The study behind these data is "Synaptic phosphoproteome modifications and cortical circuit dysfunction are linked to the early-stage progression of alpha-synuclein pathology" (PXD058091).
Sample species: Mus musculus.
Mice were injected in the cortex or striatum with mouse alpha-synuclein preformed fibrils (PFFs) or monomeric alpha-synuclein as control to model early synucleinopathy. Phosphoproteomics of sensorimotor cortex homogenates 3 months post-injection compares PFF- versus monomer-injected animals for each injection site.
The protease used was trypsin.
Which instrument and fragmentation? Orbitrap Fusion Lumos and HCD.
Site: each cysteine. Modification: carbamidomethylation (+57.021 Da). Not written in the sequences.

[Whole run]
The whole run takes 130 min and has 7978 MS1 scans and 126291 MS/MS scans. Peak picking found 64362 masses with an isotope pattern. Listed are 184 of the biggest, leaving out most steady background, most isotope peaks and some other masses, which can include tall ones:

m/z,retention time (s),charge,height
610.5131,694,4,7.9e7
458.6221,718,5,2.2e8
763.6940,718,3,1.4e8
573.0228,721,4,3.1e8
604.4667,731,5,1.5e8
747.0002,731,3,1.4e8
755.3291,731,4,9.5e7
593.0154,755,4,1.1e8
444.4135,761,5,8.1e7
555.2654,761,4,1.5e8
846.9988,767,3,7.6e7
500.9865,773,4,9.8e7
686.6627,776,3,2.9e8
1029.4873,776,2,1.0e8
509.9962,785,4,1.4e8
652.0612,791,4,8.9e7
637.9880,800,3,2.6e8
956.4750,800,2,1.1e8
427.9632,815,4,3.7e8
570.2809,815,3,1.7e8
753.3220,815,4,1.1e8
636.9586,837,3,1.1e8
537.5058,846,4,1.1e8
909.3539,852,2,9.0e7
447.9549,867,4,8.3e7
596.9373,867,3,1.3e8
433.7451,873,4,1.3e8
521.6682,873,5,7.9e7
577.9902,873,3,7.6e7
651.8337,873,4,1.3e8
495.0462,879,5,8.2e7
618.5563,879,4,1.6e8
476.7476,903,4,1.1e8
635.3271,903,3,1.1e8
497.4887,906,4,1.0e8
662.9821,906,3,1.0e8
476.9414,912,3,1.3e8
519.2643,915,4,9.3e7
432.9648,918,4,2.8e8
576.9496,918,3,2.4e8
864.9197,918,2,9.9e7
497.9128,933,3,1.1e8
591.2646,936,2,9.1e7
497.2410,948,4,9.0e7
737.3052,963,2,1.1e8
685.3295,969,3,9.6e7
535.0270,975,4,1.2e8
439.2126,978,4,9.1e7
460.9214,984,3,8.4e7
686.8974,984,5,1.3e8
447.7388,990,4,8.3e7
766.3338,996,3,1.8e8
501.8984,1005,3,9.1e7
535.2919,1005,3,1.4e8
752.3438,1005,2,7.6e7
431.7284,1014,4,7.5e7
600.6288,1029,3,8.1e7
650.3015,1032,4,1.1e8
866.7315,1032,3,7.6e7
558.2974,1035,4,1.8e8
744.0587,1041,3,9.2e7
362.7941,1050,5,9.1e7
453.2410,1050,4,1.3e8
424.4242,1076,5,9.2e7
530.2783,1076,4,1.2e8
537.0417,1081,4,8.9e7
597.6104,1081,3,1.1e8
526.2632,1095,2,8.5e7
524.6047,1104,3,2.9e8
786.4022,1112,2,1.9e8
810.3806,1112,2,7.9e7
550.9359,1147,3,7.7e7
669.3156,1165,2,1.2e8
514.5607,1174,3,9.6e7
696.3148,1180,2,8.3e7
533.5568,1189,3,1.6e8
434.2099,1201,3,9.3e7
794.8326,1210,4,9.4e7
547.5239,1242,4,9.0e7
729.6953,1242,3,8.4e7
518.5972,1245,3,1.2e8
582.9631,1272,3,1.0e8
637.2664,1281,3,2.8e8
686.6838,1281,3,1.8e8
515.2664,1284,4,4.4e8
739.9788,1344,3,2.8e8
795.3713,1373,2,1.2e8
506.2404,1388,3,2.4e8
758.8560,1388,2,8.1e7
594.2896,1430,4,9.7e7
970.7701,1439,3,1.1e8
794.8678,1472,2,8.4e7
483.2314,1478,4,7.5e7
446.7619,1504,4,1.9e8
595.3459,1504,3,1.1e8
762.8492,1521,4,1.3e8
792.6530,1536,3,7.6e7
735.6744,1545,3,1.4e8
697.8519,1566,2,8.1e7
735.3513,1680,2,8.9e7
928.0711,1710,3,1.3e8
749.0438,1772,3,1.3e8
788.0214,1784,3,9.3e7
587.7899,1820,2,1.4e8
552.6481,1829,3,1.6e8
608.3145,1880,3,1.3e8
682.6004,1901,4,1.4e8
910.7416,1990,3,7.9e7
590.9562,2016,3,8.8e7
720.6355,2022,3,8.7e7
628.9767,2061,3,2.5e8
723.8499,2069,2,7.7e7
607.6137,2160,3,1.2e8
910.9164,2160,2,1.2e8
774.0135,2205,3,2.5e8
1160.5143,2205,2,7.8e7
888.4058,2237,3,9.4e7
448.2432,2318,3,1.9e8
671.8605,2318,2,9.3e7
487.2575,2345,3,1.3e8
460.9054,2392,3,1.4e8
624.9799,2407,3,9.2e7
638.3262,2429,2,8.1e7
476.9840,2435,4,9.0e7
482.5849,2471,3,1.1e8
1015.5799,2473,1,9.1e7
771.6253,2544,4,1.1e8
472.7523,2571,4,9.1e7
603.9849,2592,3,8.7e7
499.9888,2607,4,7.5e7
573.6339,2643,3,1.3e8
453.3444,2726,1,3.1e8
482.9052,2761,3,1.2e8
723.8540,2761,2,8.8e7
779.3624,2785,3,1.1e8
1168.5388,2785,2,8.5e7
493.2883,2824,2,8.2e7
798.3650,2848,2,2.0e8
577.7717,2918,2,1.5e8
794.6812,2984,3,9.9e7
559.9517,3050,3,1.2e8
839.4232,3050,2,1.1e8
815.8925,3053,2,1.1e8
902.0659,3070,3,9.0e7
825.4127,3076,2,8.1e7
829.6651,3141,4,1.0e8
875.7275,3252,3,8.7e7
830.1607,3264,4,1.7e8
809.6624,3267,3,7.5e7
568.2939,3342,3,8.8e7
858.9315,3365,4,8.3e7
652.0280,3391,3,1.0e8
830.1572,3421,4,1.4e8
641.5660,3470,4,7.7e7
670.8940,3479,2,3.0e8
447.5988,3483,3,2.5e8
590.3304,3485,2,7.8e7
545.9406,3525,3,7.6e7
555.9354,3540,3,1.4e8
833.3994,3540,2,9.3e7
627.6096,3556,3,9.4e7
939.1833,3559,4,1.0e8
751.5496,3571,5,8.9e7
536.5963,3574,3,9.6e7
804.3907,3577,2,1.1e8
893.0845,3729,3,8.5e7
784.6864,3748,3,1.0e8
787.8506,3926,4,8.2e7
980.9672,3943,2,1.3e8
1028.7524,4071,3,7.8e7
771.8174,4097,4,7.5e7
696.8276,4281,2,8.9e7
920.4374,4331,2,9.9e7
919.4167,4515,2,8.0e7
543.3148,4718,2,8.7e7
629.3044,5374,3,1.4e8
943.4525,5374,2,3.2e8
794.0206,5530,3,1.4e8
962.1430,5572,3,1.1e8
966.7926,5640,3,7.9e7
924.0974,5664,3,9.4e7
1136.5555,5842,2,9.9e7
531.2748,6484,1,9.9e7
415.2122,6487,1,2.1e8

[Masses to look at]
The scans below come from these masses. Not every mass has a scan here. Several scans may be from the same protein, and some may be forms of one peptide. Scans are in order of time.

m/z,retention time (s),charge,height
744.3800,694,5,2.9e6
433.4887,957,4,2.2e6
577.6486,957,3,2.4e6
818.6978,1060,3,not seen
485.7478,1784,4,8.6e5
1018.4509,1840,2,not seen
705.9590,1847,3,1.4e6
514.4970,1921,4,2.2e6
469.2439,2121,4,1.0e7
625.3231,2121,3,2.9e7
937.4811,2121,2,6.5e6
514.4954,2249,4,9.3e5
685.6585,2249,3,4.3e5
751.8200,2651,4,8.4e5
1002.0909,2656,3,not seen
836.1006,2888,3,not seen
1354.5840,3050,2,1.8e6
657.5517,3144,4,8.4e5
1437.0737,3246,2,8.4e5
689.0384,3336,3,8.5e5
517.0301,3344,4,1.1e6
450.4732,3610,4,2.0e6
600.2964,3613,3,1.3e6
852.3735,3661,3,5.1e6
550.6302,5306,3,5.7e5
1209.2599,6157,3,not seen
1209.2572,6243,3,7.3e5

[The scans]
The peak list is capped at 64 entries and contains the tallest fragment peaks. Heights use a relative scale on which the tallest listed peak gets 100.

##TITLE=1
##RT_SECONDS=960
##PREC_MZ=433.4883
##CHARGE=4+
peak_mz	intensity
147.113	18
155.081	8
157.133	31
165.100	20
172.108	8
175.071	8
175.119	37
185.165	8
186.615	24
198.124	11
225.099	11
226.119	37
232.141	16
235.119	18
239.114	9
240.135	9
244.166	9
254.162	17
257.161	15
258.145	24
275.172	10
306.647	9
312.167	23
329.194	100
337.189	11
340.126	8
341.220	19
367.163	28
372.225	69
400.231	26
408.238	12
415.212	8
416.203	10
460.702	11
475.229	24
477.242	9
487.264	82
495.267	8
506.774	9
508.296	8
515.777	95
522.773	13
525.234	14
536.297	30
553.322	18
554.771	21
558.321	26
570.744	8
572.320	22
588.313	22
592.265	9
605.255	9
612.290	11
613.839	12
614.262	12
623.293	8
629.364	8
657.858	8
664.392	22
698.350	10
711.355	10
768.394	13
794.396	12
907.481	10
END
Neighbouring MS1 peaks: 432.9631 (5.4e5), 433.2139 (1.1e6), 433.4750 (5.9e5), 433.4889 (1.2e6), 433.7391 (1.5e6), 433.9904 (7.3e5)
Peptide candidates:
1. RPPGQKPGPDLTSAPGR: 0.99
From: Rabphilin-3A (Rph3a, P47708)
Peak labels: 155.08 = internal PG, 165.10 = y3²⁺, 175.12 = y1, 226.12 = internal APG, 232.14 = y2, 254.16 = b2, 257.16 = internal QK, 312.17 = y3-NH3, 329.19 = y3, 367.16 = internal PGPD, 372.23 = b7-H2O²⁺, 400.23 = y4, 408.24 = b4, 477.24 = y10-NH3²⁺, 487.26 = y5, 506.77 = b10-H2O²⁺, 515.78 = b10²⁺, 536.30 = b5, 572.32 = b11²⁺, 588.31 = y6, 613.84 = b12-H2O²⁺, 664.39 = b6

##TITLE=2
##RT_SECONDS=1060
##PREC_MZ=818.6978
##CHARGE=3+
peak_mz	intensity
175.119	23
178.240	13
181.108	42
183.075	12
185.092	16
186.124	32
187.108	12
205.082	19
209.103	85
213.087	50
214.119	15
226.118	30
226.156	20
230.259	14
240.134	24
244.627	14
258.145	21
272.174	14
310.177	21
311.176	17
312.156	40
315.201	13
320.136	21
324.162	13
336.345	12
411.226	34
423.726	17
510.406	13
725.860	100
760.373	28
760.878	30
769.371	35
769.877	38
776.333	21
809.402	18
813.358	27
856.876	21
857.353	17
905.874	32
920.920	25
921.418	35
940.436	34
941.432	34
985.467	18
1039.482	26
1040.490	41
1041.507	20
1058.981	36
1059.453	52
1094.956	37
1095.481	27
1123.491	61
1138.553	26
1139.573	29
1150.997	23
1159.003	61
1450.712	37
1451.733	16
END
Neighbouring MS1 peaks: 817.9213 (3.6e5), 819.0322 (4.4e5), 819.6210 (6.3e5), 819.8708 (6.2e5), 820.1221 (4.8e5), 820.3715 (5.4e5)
Peptide candidates:
1. HAEFESQCAQYAADRREEEK: 0.90
From: Neurobeachin (Nbea, Q9EPN1)
Peak labels: 181.11 = a2, 209.10 = b2, 258.15 = y2-H2O, 320.14 = b3-H2O, 423.73 = y6²⁺, 813.36 = y13²⁺, 920.92 = y15²⁺, 921.42 = y15²⁺ isotope, 1058.98 = y17²⁺, 1123.49 = y18²⁺, 1159.00 = y19²⁺

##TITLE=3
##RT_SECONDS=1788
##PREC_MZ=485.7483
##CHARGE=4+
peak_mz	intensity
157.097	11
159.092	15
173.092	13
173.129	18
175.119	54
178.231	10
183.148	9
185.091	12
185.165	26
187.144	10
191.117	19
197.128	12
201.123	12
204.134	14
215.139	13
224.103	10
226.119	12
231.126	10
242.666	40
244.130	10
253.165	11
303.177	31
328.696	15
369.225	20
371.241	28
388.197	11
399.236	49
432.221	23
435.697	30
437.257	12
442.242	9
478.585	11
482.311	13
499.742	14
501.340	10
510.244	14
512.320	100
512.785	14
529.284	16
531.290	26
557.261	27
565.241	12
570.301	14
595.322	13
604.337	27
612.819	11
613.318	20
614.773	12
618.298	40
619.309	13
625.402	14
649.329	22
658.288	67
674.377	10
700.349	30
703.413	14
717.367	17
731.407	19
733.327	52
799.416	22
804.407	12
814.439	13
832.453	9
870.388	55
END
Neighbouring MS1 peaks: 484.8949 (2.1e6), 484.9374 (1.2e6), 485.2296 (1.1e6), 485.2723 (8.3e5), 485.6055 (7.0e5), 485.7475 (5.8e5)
Peptide candidates:
1. IREILSDDKHDWEQR: 0.99
From: CLIP-associating protein 1 (Clasp1, Q80TV8)
Peak labels: 159.09 = W immonium, 173.13 = internal LS-CO, 175.12 = y1, 191.12 = b3-H2O²⁺, 201.12 = internal LS, 244.13 = internal DK, 253.17 = b2-NH3, 303.18 = y2, 371.24 = a3, 399.24 = b3, 432.22 = y3, 435.70 = y6²⁺, 499.74 = y7²⁺, 512.32 = b4, 557.26 = y8²⁺, 595.32 = b10-H2O²⁺, 614.77 = y9²⁺, 618.30 = y4, 625.40 = b5, 658.29 = y10²⁺, 733.33 = y5, 870.39 = y6
Likely co-fragmented peptide: RHESLTSLNLER, 3+, precursor 485.60. Ions: 510.24 = b4, 531.29 = y4, 731.41 = y6, 832.45 = y7

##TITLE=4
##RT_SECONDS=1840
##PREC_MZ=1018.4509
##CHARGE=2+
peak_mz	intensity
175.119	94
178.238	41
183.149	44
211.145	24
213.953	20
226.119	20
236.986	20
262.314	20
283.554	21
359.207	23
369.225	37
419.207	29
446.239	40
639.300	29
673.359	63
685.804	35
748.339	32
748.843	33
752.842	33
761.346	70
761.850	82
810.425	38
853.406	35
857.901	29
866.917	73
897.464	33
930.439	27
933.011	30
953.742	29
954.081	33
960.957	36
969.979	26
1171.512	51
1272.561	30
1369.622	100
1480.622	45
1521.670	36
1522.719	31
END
Peptide candidates:
1. TS(ph)PLTSPTNCSHGGLSPSR: 0.55
2. TSPLTS(ph)PTNCSHGGLSPSR: 0.25
3. TSPLT(ph)SPTNCSHGGLSPSR: 0.10
4. T(ph)SPLTSPTNCSHGGLSPSR: 0.10
The peaks do not settle the modification site.
From: CLIP-associating protein 1 (Clasp1, Q80TV8)
Peak labels (first sequence): 175.12 = y1, 359.21 = y3, 446.24 = y4, 673.36 = y7, 810.43 = y8, 897.46 = y9, 1171.51 = y11, 1272.56 = y12, 1369.62 = y13

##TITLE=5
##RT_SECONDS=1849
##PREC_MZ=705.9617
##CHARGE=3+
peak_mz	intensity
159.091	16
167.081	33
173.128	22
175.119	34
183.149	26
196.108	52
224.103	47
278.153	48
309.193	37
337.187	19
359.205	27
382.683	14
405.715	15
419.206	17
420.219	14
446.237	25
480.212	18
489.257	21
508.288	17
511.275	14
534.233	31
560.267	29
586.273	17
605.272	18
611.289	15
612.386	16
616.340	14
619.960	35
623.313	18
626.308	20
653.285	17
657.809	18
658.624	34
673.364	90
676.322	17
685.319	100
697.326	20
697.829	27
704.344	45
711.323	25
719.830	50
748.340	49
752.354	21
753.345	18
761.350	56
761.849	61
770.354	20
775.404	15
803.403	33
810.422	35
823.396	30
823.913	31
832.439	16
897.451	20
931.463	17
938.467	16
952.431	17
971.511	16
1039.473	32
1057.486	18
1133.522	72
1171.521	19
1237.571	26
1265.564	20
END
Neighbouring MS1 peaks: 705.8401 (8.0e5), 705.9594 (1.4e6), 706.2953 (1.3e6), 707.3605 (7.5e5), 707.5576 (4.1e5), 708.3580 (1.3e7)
Peptide candidates:
1. TS(ph)PLTS(ph)PTNCSHGGLSPSR: 0.85
2. T(ph)SPLTS(ph)PTNCSHGGLSPSR: 0.10
The peaks do not settle the modification site.
From: CLIP-associating protein 1 (Clasp1, Q80TV8)
Peak labels (first sequence): 175.12 = y1, 337.19 = y7²⁺, 359.21 = y3, 405.72 = y8²⁺, 446.24 = y4, 586.27 = y11²⁺, 616.34 = y6, 673.36 = y7, 685.32 = y13²⁺, 719.83 = y14-H3PO4²⁺, 770.35 = y15-H3PO4²⁺, 810.42 = y8, 897.45 = y9, 1039.47 = y10-H2O, 1057.49 = y10, 1171.52 = y11
Likely co-fragmented peptide: RFDDAVVQSDMK, 2+, precursor 705.84. Ions: 278.15 = y2, 419.21 = b3, 480.21 = y4, 534.23 = b4, 605.27 = b5, 803.40 = b7, 931.46 = b8, 1133.52 = b10

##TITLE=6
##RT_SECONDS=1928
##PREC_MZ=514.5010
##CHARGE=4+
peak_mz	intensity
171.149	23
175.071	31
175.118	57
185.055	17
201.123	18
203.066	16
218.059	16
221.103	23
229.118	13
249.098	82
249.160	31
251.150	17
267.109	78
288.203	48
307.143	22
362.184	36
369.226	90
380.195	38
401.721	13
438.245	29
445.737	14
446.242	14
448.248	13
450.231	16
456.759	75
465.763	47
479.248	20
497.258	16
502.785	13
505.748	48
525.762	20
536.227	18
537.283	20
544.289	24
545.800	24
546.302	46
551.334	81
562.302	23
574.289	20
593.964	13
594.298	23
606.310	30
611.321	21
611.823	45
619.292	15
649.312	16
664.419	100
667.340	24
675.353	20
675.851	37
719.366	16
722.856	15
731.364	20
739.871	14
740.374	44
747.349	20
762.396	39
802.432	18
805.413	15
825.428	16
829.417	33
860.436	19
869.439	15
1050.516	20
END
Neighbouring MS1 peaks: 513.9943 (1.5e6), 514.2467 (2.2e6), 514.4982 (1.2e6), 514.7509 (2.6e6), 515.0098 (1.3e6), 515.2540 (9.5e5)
Peptide candidates:
1. CGVETSNNRPHPVWLCK as its M+1 isotope: 0.50
From: Rabphilin-3A (Rph3a, P47708), if the peptide is right
Peak labels: 218.06 = b2, 307.14 = y2, 401.72 = y6²⁺, 606.31 = y4, 802.43 = y6, 860.44 = y14-H2O²⁺, 869.44 = y14²⁺

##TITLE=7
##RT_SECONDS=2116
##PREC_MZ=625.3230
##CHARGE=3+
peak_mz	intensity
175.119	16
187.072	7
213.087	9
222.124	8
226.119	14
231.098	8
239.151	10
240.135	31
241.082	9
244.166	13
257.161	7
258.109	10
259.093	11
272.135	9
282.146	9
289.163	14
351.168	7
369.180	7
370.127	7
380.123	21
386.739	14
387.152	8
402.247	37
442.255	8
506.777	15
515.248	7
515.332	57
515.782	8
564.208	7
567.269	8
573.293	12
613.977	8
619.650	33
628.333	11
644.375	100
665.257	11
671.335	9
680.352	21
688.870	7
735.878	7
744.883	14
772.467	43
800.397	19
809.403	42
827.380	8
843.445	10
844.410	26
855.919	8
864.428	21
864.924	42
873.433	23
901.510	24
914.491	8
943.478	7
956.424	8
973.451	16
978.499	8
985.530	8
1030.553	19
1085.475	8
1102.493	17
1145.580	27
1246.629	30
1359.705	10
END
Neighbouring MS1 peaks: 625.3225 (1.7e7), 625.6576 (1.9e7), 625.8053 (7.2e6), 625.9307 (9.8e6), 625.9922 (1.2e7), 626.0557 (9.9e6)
Peptide candidates:
1. KQEELTDEEKEIINR: 0.99
From: Rabphilin-3A (Rph3a, P47708)
Peak labels: 175.12 = y1, 231.10 = internal EE-CO, 239.15 = b2-H2O, 240.14 = b2-NH3, 241.08 = internal EE-H2O, 257.16 = b2, 258.11 = internal QE, 259.09 = internal EE, 272.14 = y2-NH3, 289.16 = y2, 369.18 = b3-NH3, 386.74 = y6²⁺, 387.15 = internal QEE, 402.25 = y3, 442.26 = y7-H2O²⁺, 506.78 = y8-H2O²⁺, 515.25 = b4, 515.33 = y4, 515.78 = y8²⁺, 573.29 = y9²⁺, 619.65 = precursor-NH3³⁺, 628.33 = b5, 644.38 = y5, 735.88 = y12-H2O²⁺, 744.88 = y12²⁺, 772.47 = y6, 800.40 = y13-H2O²⁺, 809.40 = y13²⁺, 827.38 = b7-NH3, 844.41 = b7, 864.43 = y14-H2O²⁺, 864.92 = y14-NH3²⁺, 873.43 = y14²⁺, 901.51 = y7, 956.42 = b8-NH3, 973.45 = b8, 1030.55 = y8, 1085.48 = b9-NH3, 1102.49 = b9, 1145.58 = y9, 1246.63 = y10, 1359.71 = y11

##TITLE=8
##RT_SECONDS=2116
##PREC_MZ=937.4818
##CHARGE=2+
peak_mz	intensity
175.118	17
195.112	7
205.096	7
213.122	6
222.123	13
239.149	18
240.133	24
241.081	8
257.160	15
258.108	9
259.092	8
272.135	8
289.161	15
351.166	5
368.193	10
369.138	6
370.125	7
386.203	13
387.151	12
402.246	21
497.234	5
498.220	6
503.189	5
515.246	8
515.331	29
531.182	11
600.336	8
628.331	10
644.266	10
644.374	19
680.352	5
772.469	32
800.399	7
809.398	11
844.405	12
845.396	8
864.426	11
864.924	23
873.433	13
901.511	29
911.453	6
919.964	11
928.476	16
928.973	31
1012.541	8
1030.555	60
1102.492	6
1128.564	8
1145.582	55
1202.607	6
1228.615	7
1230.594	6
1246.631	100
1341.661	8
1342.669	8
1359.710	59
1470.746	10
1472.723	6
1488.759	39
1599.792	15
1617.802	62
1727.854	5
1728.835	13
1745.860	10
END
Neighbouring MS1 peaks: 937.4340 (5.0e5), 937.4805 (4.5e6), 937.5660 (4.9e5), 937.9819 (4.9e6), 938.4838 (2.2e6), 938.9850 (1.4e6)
Same neutral mass as scan 7, at another charge and at about the same time. Shared peaks include that scan's y6, y7, y8, y9, y10, y11, y13²⁺ and y14²⁺.
Peptide candidates:
1. KQEELTDEEKEIINR: 0.99
From: Rabphilin-3A (Rph3a, P47708)
Peak labels: 175.12 = y1, 239.15 = b2-H2O, 240.13 = b2-NH3, 241.08 = internal EE-H2O, 257.16 = b2, 258.11 = internal QE, 259.09 = internal EE, 272.14 = y2-NH3, 289.16 = y2, 368.19 = b3-H2O, 369.14 = internal QEE-H2O, 386.20 = b3, 387.15 = internal QEE, 402.25 = y3, 497.23 = b4-H2O, 498.22 = b4-NH3, 515.25 = b4, 515.33 = y4, 600.34 = a5, 628.33 = b5, 644.37 = y5, 772.47 = y6, 800.40 = y13-H2O²⁺, 809.40 = y13²⁺, 844.41 = b7, 864.43 = y14-H2O²⁺, 864.92 = y14-NH3²⁺, 873.43 = y14²⁺, 901.51 = y7, 928.48 = precursor-H2O²⁺, 928.97 = precursor-NH3²⁺, 1012.54 = y8-H2O, 1030.56 = y8, 1102.49 = b9, 1128.56 = y9-NH3, 1145.58 = y9, 1228.62 = y10-H2O, 1230.59 = b10, 1246.63 = y10, 1359.71 = y11, 1470.75 = y12-H2O, 1472.72 = b12, 1488.76 = y12, 1599.79 = y13-H2O, 1617.80 = y13, 1727.85 = y14-H2O, 1728.84 = y14-NH3, 1745.86 = y14

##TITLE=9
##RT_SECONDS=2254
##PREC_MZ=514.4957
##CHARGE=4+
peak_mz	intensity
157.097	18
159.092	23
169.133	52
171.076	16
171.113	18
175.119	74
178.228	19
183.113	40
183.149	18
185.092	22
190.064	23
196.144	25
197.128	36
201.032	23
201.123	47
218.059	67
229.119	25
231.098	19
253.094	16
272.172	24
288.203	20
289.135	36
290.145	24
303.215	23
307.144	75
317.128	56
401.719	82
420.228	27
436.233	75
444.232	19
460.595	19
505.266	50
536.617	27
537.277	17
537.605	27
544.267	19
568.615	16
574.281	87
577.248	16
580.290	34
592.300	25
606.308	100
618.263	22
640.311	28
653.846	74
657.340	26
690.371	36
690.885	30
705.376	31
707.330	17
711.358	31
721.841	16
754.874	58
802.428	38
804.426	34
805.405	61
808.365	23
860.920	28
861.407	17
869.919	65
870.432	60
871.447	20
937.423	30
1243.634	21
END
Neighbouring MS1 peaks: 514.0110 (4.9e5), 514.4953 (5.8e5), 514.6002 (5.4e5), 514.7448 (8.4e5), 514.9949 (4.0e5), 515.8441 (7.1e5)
Peptide candidates:
1. CGVETSN(deam)NRPHPVWLCK: 0.95
From: Rabphilin-3A (Rph3a, P47708)
Peak labels: 157.10 = internal GV, 159.09 = W immonium, 169.13 = internal PV-CO, 190.06 = a2, 197.13 = internal PV, 201.12 = internal VE-CO, 218.06 = b2, 229.12 = internal VE, 231.10 = internal ET, 289.14 = a3, 307.14 = y2, 317.13 = b3, 401.72 = y6²⁺, 420.23 = y3, 436.23 = y10³⁺, 505.27 = internal NRPH, 580.29 = y14³⁺, 606.31 = y4, 618.26 = b11-H2O²⁺, 653.85 = y10²⁺, 705.38 = y5, 711.36 = y11²⁺, 754.87 = y12²⁺, 802.43 = y6, 805.41 = y13²⁺, 860.92 = y14-H2O²⁺, 861.41 = y14-NH3²⁺, 869.92 = y14²⁺

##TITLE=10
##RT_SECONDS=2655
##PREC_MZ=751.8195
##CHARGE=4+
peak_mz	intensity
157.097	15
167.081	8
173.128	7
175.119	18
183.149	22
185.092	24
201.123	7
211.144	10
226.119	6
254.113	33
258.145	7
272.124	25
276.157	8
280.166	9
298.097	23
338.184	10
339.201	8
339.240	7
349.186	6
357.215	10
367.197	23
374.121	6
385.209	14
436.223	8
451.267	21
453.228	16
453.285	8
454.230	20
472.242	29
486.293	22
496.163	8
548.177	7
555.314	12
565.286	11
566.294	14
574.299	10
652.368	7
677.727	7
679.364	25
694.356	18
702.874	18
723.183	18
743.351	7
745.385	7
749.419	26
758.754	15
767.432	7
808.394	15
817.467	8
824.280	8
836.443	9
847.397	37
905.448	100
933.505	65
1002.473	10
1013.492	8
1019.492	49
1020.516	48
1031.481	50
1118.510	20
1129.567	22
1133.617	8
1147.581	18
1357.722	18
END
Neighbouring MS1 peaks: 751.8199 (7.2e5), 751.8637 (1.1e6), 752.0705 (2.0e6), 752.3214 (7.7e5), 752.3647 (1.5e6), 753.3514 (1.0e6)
Peptide candidates:
1. HCS(ph)EEKEDEEYMPIKNPNQDIYR: 0.95
From: Peptidyl-prolyl cis-trans isomerase-like 4 (Ppil4, Q9CXG3)
Peak labels: 175.12 = y1, 183.15 = internal PI-CO, 211.14 = internal PI, 258.15 = internal EK, 298.10 = b2, 338.18 = y2, 339.24 = internal PIK, 374.12 = internal EDE, 451.27 = y3, 453.23 = y7²⁺, 453.29 = internal PIKN, 496.16 = b4-H3PO4, 548.18 = b8²⁺, 565.29 = y9-H2O²⁺, 566.29 = y4, 574.30 = y9²⁺, 679.36 = y11²⁺, 694.36 = y5, 723.18 = b5, 758.75 = b11²⁺, 808.39 = y6, 824.28 = b12²⁺, 847.40 = y20³⁺, 905.45 = y7, 1002.47 = y8-NH3, 1019.49 = y8, 1129.57 = y9-H2O, 1147.58 = y9, 1357.72 = y11

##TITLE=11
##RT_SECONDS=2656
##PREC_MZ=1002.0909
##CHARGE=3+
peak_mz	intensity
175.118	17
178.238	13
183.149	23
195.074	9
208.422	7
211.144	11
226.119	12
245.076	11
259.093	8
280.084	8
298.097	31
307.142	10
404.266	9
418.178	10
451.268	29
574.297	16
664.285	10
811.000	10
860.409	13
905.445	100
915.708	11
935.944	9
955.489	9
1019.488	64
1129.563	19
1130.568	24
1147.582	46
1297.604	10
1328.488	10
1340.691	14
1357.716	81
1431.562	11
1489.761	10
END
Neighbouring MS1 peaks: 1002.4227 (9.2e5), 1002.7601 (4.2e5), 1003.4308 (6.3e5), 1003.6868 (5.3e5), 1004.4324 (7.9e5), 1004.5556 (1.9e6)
The same neutral mass as scan 10, in a different charge state and at about the same time. The peaks in common include that scan's b2, y1, y3, y7, y8, y9, y9²⁺ and y11.
Peptide candidates:
1. HCS(ph)EEKEDEEYMPIKNPNQDIYR: 0.70
2. HCSEEKEDEEY(ph)MPIKNPNQDIYR: 0.15
The peaks do not settle the modification site.
From: Peptidyl-prolyl cis-trans isomerase-like 4 (Ppil4, Q9CXG3)
Peak labels (first sequence): 175.12 = y1, 183.15 = internal PI-CO, 211.14 = internal PI, 245.08 = internal ED, 259.09 = internal EE, 280.08 = b2-H2O, 298.10 = b2, 451.27 = y3, 574.30 = y9²⁺, 905.45 = y7, 1019.49 = y8, 1129.56 = y9-H2O, 1130.57 = y9-H2O isotope, 1147.58 = y9, 1340.69 = y11-NH3, 1357.72 = y11

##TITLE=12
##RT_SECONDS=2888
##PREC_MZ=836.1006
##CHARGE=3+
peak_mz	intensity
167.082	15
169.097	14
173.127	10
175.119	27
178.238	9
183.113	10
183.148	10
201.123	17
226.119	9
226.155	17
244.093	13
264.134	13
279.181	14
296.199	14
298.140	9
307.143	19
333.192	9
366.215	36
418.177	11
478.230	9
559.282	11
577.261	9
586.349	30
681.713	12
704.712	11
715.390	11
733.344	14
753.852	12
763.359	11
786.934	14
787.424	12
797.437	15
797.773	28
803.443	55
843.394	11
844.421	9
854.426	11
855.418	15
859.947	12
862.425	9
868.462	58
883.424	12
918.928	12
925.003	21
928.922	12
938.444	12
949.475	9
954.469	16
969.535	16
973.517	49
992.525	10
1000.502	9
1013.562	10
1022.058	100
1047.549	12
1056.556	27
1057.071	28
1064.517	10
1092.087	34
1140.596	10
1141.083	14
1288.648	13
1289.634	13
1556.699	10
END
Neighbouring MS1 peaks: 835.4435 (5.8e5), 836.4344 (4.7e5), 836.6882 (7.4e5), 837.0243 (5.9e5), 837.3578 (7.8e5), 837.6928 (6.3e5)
Peptide candidates:
1. KPAS(ph)PPLPAGQQERPSLIPETGR: 0.95
From: Capping protein-inhibiting regulator of actin dynamics (Cracd, Q5PR69)
Peak labels: 169.10 = internal PA, 173.13 = internal SL-CO, 175.12 = y1, 183.11 = internal SL-H2O, 201.12 = internal SL, 226.12 = internal PAG, 226.16 = b2, 279.18 = b3-H2O, 333.19 = y3, 366.22 = b4-H3PO4, 559.28 = y5, 803.44 = precursor-H3PO4³⁺, 859.95 = y16-NH3²⁺, 868.46 = y16²⁺, 925.00 = y17²⁺, 969.54 = y9, 973.52 = y18²⁺, 1022.06 = y19²⁺, 1056.56 = y20-H3PO4²⁺, 1092.09 = y21-H3PO4²⁺, 1140.60 = y22-H3PO4²⁺, 1141.08 = y21²⁺

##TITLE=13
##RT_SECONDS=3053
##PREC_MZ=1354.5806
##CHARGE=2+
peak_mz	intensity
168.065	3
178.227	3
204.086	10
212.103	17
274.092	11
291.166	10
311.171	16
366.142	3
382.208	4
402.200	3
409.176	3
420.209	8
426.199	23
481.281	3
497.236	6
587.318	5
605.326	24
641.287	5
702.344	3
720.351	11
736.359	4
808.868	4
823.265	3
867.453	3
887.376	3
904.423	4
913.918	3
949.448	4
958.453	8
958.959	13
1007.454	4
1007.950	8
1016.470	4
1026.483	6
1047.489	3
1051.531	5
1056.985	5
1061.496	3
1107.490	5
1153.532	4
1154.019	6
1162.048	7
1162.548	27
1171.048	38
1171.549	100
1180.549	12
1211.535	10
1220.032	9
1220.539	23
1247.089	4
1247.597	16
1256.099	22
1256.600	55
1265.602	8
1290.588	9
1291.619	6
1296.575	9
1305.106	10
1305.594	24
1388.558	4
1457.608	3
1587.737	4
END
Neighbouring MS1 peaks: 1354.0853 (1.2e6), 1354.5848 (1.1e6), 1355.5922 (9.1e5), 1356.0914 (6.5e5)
Peptide candidates:
1. AVPNVDAGS(ph)IISDTERS(ph)DDGKESGK as its M+1 isotope: 0.30
2. AVPNVDAGSIIS(ph)DTERS(ph)DDGKESGK as its M+1 isotope: 0.25
3. AVPNVDAGS(ph)IISDT(ph)ERSDDGKESGK as its M+1 isotope: 0.20
4. AVPNVDAGSIIS(ph)DT(ph)ERSDDGKESGK as its M+1 isotope: 0.15
The peaks do not settle the modification site.
From: Neurobeachin (Nbea, Q9EPN1)
Peak labels (first sequence): 291.17 = y3, 382.21 = b4, 402.20 = y4-H2O, 420.21 = y4, 481.28 = b5, 587.32 = y6-H2O, 605.33 = y6, 702.34 = y7-H2O, 720.35 = y7, 1220.03 = y23-H3PO4²⁺, 1220.54 = y23-H3PO4²⁺ isotope, 1290.59 = y12-H3PO4, 1388.56 = y12

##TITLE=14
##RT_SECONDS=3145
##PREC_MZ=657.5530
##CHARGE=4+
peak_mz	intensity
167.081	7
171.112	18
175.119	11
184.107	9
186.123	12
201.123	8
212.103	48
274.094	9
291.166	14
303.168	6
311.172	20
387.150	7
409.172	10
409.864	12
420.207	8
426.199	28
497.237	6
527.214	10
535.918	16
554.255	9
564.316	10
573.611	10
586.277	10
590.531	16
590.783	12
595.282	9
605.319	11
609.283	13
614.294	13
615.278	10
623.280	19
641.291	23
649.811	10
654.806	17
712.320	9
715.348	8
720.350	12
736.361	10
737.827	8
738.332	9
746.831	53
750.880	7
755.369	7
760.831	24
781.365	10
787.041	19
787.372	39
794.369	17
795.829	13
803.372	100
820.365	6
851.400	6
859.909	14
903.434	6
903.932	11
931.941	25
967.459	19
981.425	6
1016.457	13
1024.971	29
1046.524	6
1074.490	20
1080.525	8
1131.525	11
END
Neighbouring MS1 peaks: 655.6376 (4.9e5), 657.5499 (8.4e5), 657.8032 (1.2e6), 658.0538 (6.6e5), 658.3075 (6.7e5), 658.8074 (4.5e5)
Peptide candidates:
1. AVPNVDAGSIIS(ph)DTERSDDGKESGK: 0.98
From: Neurobeachin (Nbea, Q9EPN1)
Peak labels: 171.11 = b2, 184.11 = internal PN-CO, 186.12 = y2-H2O, 201.12 = internal SI, 212.10 = internal PN, 291.17 = y3, 303.17 = y6²⁺, 311.17 = internal VPN, 420.21 = y4, 426.20 = internal PNVD, 497.24 = internal PNVDA, 554.26 = internal PNVDAG, 595.28 = y11-H2O²⁺, 605.32 = y6, 654.81 = y12²⁺, 712.32 = y13²⁺, 720.35 = y7, 746.83 = y14-H3PO4²⁺, 794.37 = b9-NH3, 795.83 = y14²⁺, 803.37 = y15-H3PO4²⁺, 859.91 = y16-H3PO4²⁺, 903.43 = y17-H3PO4²⁺, 903.93 = y17-H3PO4²⁺ isotope, 931.94 = y18-H3PO4²⁺, 967.46 = y19-H3PO4²⁺, 1016.46 = y19²⁺, 1024.97 = y20-H3PO4²⁺, 1074.49 = y21-H3PO4²⁺, 1131.53 = y22-H3PO4²⁺

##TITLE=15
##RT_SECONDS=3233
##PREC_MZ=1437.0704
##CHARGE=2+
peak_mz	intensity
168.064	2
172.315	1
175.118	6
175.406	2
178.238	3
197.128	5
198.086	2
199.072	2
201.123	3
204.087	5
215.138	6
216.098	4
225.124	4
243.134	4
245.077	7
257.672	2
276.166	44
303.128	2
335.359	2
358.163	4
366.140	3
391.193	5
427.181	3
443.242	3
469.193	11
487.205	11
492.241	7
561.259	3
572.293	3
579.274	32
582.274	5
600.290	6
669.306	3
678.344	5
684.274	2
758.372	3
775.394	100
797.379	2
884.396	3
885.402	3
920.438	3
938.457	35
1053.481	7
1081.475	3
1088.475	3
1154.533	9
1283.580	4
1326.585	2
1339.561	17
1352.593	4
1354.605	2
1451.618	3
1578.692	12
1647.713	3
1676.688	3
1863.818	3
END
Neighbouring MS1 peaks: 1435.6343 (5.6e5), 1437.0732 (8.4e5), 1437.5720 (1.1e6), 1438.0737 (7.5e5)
Peptide candidates:
1. EIEDLSQSQS(ph)PES(ph)ETDYPVSTDTR: 0.65
2. EIEDLSQS(ph)QSPES(ph)ETDYPVSTDTR: 0.25
3. EIEDLS(ph)QSQSPES(ph)ETDYPVSTDTR: 0.10
The peaks do not settle the modification site.
From: Neurobeachin (Nbea, Q9EPN1)
Peak labels (first sequence): 175.12 = y1, 197.13 = internal PV, 198.09 = internal SQ-H2O, 201.12 = internal LS, 215.14 = a2, 216.10 = internal SQ, 225.12 = b2-H2O, 243.13 = b2, 245.08 = internal ED, 276.17 = y2, 303.13 = internal SQS, 358.16 = internal IED, 391.19 = y3, 469.19 = b4-H2O, 487.21 = b4, 492.24 = y4, 561.26 = y5-H2O, 572.29 = a5, 579.27 = y5, 582.27 = b5-H2O, 600.29 = b5, 669.31 = b6-H2O, 678.34 = y6, 758.37 = y7-NH3, 775.39 = y7, 797.38 = b7-H2O, 884.40 = b8-H2O, 920.44 = y8-H2O, 938.46 = y8, 1053.48 = y9, 1154.53 = y10, 1283.58 = y11, 1352.59 = y12-H3PO4, 1578.69 = y14-H3PO4, 1676.69 = y14

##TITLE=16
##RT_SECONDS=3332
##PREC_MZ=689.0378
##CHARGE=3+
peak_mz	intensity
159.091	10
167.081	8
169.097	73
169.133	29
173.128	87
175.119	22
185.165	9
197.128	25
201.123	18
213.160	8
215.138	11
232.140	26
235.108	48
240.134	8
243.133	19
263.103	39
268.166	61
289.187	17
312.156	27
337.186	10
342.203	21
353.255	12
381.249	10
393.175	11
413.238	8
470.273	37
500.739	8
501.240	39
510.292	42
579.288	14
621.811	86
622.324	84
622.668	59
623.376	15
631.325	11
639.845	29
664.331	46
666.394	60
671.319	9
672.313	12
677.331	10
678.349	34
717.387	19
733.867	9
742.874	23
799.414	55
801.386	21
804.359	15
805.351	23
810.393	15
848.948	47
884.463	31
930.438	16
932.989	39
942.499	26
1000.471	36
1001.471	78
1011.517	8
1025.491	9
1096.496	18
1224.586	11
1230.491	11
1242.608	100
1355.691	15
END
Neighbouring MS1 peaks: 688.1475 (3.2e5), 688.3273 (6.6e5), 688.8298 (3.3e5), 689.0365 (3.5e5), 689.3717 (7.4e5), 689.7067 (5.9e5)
Peptide candidates:
1. SIPAVLEIPSKEHPYDAAK: 0.99
From: V-type proton ATPase subunit F (Atp6v1f, Q9D1K2)
Peak labels: 173.13 = a2, 201.12 = b2, 268.17 = internal PAV, 289.19 = y3, 342.20 = internal VLE, 381.25 = internal IPAV, 413.24 = internal AVLE, 510.29 = internal PAVLE, 579.29 = internal PSKEH, 621.81 = y11²⁺, 623.38 = internal PAVLEI, 664.33 = y6, 678.35 = y12²⁺, 733.87 = y13-H2O²⁺, 742.87 = y13²⁺, 799.41 = y14²⁺, 801.39 = y7, 848.95 = y15²⁺, 884.46 = y16²⁺, 930.44 = y8, 932.99 = y17²⁺, 1224.59 = y11-H2O, 1242.61 = y11, 1355.69 = y12

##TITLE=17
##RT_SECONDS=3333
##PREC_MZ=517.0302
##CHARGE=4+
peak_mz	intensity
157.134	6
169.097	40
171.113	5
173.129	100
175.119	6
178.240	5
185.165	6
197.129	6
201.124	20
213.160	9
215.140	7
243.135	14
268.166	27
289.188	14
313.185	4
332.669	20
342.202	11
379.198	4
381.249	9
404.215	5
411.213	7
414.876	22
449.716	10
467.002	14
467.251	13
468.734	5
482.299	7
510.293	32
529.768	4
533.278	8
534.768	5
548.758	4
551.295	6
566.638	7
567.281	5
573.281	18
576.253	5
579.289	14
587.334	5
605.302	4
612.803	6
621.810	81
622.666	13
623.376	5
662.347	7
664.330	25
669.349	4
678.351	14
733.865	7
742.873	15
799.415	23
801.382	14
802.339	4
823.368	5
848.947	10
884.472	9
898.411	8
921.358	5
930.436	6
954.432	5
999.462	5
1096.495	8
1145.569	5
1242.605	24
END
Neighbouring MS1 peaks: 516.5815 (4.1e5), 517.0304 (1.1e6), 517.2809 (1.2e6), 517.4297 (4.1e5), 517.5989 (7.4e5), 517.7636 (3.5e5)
Same neutral mass as scan 16, in a different charge state and at about the same time. Shared peaks include scan 16's y8, y11, y11²⁺, y12²⁺, y13²⁺, y14²⁺, y15²⁺ and y16²⁺.
Peptide candidates:
1. SIPAVLEIPSKEHPYDAAK: 0.99
From: V-type proton ATPase subunit F (Atp6v1f, Q9D1K2)
Peak labels: 169.10 = internal PA, 171.11 = internal AV, 173.13 = a2, 185.17 = internal VL-CO, 201.12 = b2, 213.16 = internal VL, 215.14 = internal LE-CO, 243.14 = internal LE, 268.17 = internal PAV, 289.19 = y3, 313.19 = internal PSK, 332.67 = y6²⁺, 342.20 = internal VLE, 381.25 = internal IPAV, 404.22 = y4, 414.88 = y11³⁺, 467.00 = y17⁴⁺, 467.25 = y17⁴⁺ isotope, 510.29 = internal PAVLE, 529.77 = y9²⁺, 533.28 = y14³⁺, 567.28 = y5, 573.28 = y10²⁺, 579.29 = internal PSKEH, 612.80 = y11-H2O²⁺, 621.81 = y11²⁺, 623.38 = internal PAVLEI, 664.33 = y6, 669.35 = y12-H2O²⁺, 678.35 = y12²⁺, 733.87 = y13-H2O²⁺, 742.87 = y13²⁺, 799.42 = y14²⁺, 801.38 = y7, 848.95 = y15²⁺, 884.47 = y16²⁺, 930.44 = y8, 1145.57 = y10, 1242.61 = y11

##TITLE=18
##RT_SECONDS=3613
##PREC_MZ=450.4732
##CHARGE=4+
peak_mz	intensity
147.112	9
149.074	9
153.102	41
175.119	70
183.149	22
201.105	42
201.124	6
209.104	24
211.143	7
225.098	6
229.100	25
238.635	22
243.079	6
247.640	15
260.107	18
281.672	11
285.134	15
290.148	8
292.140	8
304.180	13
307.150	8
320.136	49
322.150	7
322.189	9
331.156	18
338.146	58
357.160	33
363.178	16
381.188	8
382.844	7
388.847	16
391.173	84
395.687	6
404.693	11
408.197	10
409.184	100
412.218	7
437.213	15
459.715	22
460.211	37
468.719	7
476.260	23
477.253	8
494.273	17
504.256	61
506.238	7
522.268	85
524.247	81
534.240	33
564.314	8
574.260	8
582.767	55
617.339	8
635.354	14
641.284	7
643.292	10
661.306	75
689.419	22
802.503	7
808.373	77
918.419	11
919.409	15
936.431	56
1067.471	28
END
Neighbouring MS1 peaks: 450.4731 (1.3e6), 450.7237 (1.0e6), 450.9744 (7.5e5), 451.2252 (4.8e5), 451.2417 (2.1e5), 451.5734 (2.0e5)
Peptide candidates:
1. EAHAILPMQFHSFDR: 0.99
From: Neurobeachin (Nbea, Q9EPN1)
Peak labels: 175.12 = y1, 183.15 = internal LP-CO, 201.11 = internal PM-CO, 209.10 = internal AH, 211.14 = internal LP, 225.10 = internal HS, 229.10 = internal PM, 260.11 = internal MQ, 285.13 = internal FH, 290.15 = y2, 320.14 = b3-H2O, 322.15 = y5-H2O²⁺, 322.19 = internal HAI, 331.16 = y5²⁺, 338.15 = b3, 357.16 = internal PMQ, 381.19 = a4, 388.85 = y9³⁺, 391.17 = b4-H2O, 395.69 = y6-H2O²⁺, 404.69 = y6²⁺, 409.18 = b4, 437.21 = y3, 459.72 = y7-H2O²⁺, 460.21 = y7-NH3²⁺, 468.72 = y7²⁺, 494.27 = a5, 504.26 = b5-H2O, 506.24 = y4-H2O, 522.27 = b5, 524.25 = y4, 534.24 = y8²⁺, 574.26 = y9-NH3²⁺, 582.77 = y9²⁺, 617.34 = b6-H2O, 635.35 = b6, 641.28 = internal PMQFH, 643.29 = y5-H2O, 661.31 = y5, 808.37 = y6, 918.42 = y7-H2O, 919.41 = y7-NH3, 936.43 = y7, 1067.47 = y8

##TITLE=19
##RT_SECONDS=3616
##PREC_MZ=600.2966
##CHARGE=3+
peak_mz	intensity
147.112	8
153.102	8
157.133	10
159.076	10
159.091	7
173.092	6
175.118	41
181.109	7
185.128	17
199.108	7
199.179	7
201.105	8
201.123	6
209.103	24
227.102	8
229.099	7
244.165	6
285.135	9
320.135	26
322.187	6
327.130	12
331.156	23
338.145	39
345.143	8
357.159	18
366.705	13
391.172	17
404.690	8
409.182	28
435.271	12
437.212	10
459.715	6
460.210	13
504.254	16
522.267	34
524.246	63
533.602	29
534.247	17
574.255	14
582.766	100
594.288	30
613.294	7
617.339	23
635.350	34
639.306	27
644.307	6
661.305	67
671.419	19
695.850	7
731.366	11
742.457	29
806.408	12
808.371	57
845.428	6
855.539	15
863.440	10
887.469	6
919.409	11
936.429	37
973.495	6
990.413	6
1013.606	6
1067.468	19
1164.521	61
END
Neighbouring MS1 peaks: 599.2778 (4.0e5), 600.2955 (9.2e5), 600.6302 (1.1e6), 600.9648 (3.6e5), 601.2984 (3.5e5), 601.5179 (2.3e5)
Same neutral mass as scan 18, at another charge and at about the same time. Recurring here: scan 18's y4, y5, y5²⁺, y6, y6²⁺, y7, y8 and y9²⁺.
Peptide candidates:
1. EAHAILPMQFHSFDR: 0.99
From: Neurobeachin (Nbea, Q9EPN1)
Peak labels: 157.13 = internal AI-CO, 173.09 = a2, 175.12 = y1, 181.11 = internal AH-CO, 185.13 = internal AI, 201.11 = internal PM-CO, 209.10 = internal AH, 229.10 = internal PM, 285.14 = internal FH, 320.14 = b3-H2O, 322.19 = internal HAI, 331.16 = y5²⁺, 338.15 = b3, 357.16 = internal PMQ, 366.71 = b7²⁺, 391.17 = b4-H2O, 404.69 = y6²⁺, 409.18 = b4, 435.27 = internal HAIL, 437.21 = y3, 459.72 = y7-H2O²⁺, 460.21 = y7-NH3²⁺, 504.25 = b5-H2O, 522.27 = b5, 524.25 = y4, 533.60 = y13³⁺, 574.26 = y9-NH3²⁺, 582.77 = y9²⁺, 594.29 = precursor-H2O³⁺, 617.34 = b6-H2O, 635.35 = b6, 639.31 = y10²⁺, 661.31 = y5, 695.85 = y11²⁺, 731.37 = y12²⁺, 808.37 = y6, 845.43 = b8-H2O, 863.44 = b8, 919.41 = y7-NH3, 936.43 = y7, 973.50 = b9-H2O, 1067.47 = y8, 1164.52 = y9

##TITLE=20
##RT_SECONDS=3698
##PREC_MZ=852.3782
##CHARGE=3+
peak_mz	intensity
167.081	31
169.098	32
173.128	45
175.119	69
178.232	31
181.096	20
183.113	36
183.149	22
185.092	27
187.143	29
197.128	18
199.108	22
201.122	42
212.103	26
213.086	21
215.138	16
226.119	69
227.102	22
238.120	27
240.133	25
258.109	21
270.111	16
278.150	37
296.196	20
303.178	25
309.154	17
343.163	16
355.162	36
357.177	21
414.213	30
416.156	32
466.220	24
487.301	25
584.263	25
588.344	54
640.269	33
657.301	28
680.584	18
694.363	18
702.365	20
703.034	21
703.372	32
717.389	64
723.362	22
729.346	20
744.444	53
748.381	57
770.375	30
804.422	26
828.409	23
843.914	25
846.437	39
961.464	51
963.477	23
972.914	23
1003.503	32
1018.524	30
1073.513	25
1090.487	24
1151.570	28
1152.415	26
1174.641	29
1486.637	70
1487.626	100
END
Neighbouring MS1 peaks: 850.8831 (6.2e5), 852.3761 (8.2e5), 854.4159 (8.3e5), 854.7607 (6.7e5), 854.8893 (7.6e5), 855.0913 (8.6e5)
Peptide candidates:
1. VTLQDYHLPDS(ph)DEDEETAIQR as its M+1 isotope: 0.95
From: Abscission/NoCut checkpoint regulator (Zfyve19, Q9DAZ9)
Peak labels: 173.13 = a2, 175.12 = y1, 183.11 = b2-H2O, 201.12 = b2, 296.20 = b3-H2O, 303.18 = y2, 357.18 = internal LQD, 414.21 = internal YHL, 416.16 = internal DYH, 487.30 = y4, 588.34 = y5, 717.39 = y6, 828.41 = y7-H2O, 846.44 = y7, 961.46 = y8, 1090.49 = y9, 1486.64 = y13-H3PO4

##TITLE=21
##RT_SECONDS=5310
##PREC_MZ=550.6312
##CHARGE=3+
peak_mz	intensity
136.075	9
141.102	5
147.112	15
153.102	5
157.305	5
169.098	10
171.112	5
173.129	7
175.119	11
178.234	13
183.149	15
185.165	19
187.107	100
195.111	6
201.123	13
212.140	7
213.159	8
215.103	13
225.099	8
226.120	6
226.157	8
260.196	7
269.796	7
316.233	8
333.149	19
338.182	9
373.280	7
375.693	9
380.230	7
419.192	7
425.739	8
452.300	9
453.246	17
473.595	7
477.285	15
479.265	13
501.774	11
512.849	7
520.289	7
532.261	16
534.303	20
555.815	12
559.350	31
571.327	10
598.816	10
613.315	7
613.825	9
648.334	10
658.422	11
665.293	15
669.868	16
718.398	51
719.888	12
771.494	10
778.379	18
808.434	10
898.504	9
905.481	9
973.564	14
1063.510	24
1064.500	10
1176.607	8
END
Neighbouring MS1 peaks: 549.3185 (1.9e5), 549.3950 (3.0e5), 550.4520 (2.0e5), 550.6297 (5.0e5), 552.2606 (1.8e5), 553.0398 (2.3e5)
Peptide candidates:
1. DVPIDHSDLVADLLK: 0.99
From: CLIP-associating protein 1 (Clasp1, Q80TV8)
Peak labels: 147.11 = y1, 187.11 = a2, 215.10 = b2, 260.20 = y2, 373.28 = y3, 479.27 = y13³⁺, 555.82 = y10²⁺, 559.35 = y5, 613.32 = y11²⁺, 658.42 = y6, 665.29 = internal PIDHSD, 669.87 = y12²⁺, 718.40 = y13²⁺, 771.49 = y7, 973.56 = y9

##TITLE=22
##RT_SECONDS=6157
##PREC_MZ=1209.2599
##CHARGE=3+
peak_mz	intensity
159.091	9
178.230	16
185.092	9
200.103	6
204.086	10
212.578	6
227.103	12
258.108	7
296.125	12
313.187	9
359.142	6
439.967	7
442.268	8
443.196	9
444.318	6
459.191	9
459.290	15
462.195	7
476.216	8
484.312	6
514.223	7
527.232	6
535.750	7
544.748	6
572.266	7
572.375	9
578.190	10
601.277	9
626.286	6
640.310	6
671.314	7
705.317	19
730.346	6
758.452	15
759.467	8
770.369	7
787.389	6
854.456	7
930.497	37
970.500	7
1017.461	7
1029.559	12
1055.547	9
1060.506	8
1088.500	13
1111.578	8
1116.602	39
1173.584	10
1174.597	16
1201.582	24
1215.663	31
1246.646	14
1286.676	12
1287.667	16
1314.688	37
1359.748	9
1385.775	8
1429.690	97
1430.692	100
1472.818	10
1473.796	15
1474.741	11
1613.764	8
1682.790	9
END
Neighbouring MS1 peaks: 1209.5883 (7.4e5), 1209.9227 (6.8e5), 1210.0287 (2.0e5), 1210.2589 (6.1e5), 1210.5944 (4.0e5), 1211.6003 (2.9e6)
Peptide candidates:
1. TGSESSRPNTALLDPSS(ph)PEFSAVVSVGDWLQAIK: 0.85
2. TGSESSRPNTALLDPS(ph)SPEFSAVVSVGDWLQAIK: 0.10
The peaks do not settle the modification site.
From: Ephrin type-A receptor 4 (Epha4, Q03137)
Peak labels (first sequence): 159.09 = W immonium, 185.09 = internal PS, 200.10 = internal QA, 227.10 = internal PE, 313.19 = internal LQA, 442.27 = y4-NH3, 459.29 = y4, 535.75 = b11-H2O²⁺, 544.75 = b11²⁺, 572.38 = y5, 705.32 = b7, 758.45 = y6, 930.50 = y8, 1017.46 = b10, 1029.56 = y9, 1060.51 = a11, 1088.50 = b11, 1116.60 = y10, 1173.58 = a12, 1201.58 = b12, 1215.66 = y11, 1314.69 = b13, 1385.78 = y13, 1429.69 = b14, 1430.69 = b14 isotope, 1472.82 = y14, 1613.76 = b16, 1682.79 = b17-H3PO4

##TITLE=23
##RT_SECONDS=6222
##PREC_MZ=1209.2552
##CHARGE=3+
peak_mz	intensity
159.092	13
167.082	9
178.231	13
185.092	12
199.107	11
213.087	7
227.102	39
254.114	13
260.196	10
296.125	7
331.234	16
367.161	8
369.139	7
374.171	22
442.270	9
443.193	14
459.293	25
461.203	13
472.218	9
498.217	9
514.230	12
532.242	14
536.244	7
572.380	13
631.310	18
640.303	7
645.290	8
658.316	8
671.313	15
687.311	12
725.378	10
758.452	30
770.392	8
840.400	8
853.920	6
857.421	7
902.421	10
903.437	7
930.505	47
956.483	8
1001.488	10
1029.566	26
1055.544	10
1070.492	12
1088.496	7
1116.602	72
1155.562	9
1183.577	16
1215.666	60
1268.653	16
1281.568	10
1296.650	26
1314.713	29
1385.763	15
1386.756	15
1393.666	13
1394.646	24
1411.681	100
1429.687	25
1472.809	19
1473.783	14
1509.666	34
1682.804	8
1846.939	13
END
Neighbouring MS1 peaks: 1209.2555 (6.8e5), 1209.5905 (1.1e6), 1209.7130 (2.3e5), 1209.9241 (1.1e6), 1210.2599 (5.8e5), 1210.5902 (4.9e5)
Peptide candidates:
1. T(ph)GSESSRPNTALLDPSSPEFSAVVSVGDWLQAIK: 0.35
2. TGS(ph)ESSRPNTALLDPSSPEFSAVVSVGDWLQAIK: 0.25
3. TGSES(ph)SRPNTALLDPSSPEFSAVVSVGDWLQAIK: 0.20
4. TGSESS(ph)RPNTALLDPSSPEFSAVVSVGDWLQAIK: 0.15
The peaks do not settle the modification site.
From: Ephrin type-A receptor 4 (Epha4, Q03137)
Peak labels (first sequence): 159.09 = W immonium, 167.08 = internal PS-H2O, 185.09 = internal PS, 199.11 = internal PE-CO, 213.09 = internal DP, 227.10 = internal PE, 260.20 = y2, 331.23 = y3, 374.17 = internal PEF, 442.27 = y4-NH3, 459.29 = y4, 461.20 = internal SPEF, 472.22 = internal GDWL, 498.22 = internal PSSPE, 532.24 = internal PEFSA, 572.38 = y5, 631.31 = internal PEFSAV, 645.29 = internal PSSPEF, 687.31 = b7-H3PO4, 758.45 = y6, 930.51 = y8, 1029.57 = y9, 1070.49 = b11-H3PO4, 1116.60 = y10, 1183.58 = b12-H3PO4, 1215.67 = y11, 1281.57 = b12, 1296.65 = b13-H3PO4, 1385.76 = y13, 1386.76 = y13 isotope, 1394.65 = b13, 1411.68 = b14-H3PO4, 1472.81 = y14, 1509.67 = b14, 1682.80 = b17-H3PO4

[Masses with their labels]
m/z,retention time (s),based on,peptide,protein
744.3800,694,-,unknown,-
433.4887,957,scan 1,RPPGQKPGPDLTSAPGR,Rph3a
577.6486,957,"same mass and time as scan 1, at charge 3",RPPGQKPGPDLTSAPGR,Rph3a
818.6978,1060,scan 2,HAEFESQCAQYAADRREEEK,Nbea
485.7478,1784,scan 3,IREILSDDKHDWEQR,Clasp1
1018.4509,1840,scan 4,TS(ph)PLTSPTNCSHGGLSPSR (site uncertain),Clasp1
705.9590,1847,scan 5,TS(ph)PLTS(ph)PTNCSHGGLSPSR (site uncertain),Clasp1
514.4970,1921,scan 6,CGVETSNNRPHPVWLCK as its M+1 isotope (uncertain),"Rph3a, if the peptide is right"
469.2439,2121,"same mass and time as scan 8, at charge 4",KQEELTDEEKEIINR,Rph3a
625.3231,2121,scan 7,KQEELTDEEKEIINR,Rph3a
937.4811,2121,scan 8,KQEELTDEEKEIINR,Rph3a
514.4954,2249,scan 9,CGVETSN(deam)NRPHPVWLCK,Rph3a
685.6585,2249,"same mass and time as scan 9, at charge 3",CGVETSN(deam)NRPHPVWLCK,Rph3a
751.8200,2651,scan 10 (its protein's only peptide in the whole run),HCS(ph)EEKEDEEYMPIKNPNQDIYR,Ppil4 (rests on one peptide)
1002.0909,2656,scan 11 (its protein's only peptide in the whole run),HCS(ph)EEKEDEEYMPIKNPNQDIYR (site uncertain),Ppil4 (rests on one peptide)
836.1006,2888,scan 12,KPAS(ph)PPLPAGQQERPSLIPETGR,Cracd
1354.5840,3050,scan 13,AVPNVDAGS(ph)IISDTERS(ph)DDGKESGK as its M+1 isotope (site uncertain),Nbea
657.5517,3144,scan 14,AVPNVDAGSIIS(ph)DTERSDDGKESGK,Nbea
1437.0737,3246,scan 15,EIEDLSQSQS(ph)PES(ph)ETDYPVSTDTR (site uncertain),Nbea
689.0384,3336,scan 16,SIPAVLEIPSKEHPYDAAK,Atp6v1f
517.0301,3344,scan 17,SIPAVLEIPSKEHPYDAAK,Atp6v1f
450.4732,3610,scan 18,EAHAILPMQFHSFDR,Nbea
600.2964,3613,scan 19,EAHAILPMQFHSFDR,Nbea
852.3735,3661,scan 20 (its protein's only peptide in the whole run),VTLQDYHLPDS(ph)DEDEETAIQR as its M+1 isotope,Zfyve19 (rests on one peptide)
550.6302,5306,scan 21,DVPIDHSDLVADLLK,Clasp1
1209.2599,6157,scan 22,TGSESSRPNTALLDPSS(ph)PEFSAVVSVGDWLQAIK (site uncertain),Epha4
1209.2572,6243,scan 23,T(ph)GSESSRPNTALLDPSSPEFSAVVSVGDWLQAIK (site uncertain),Epha4

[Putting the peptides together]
- Scans 1, 7, 8 and 9: 3 peptides of Rabphilin-3A (Rph3a, P47708). These scans cover residues 42-56, 122-138 and 207-223 of its 681 residues. Scan 6 may belong here too.
- Scans 2, 13, 14, 15, 18 and 19: 4 peptides of Neurobeachin (Nbea, Q9EPN1). These scans cover residues 992-1015, 1241-1265, 1765-1779 and 1990-2009 of its 2936 residues.
- Scans 3, 4, 5 and 21: 3 peptides of CLIP-associating protein 1 (Clasp1, Q80TV8). These scans cover residues 327-341, 1105-1123 and 1292-1306 of its 1535 residues.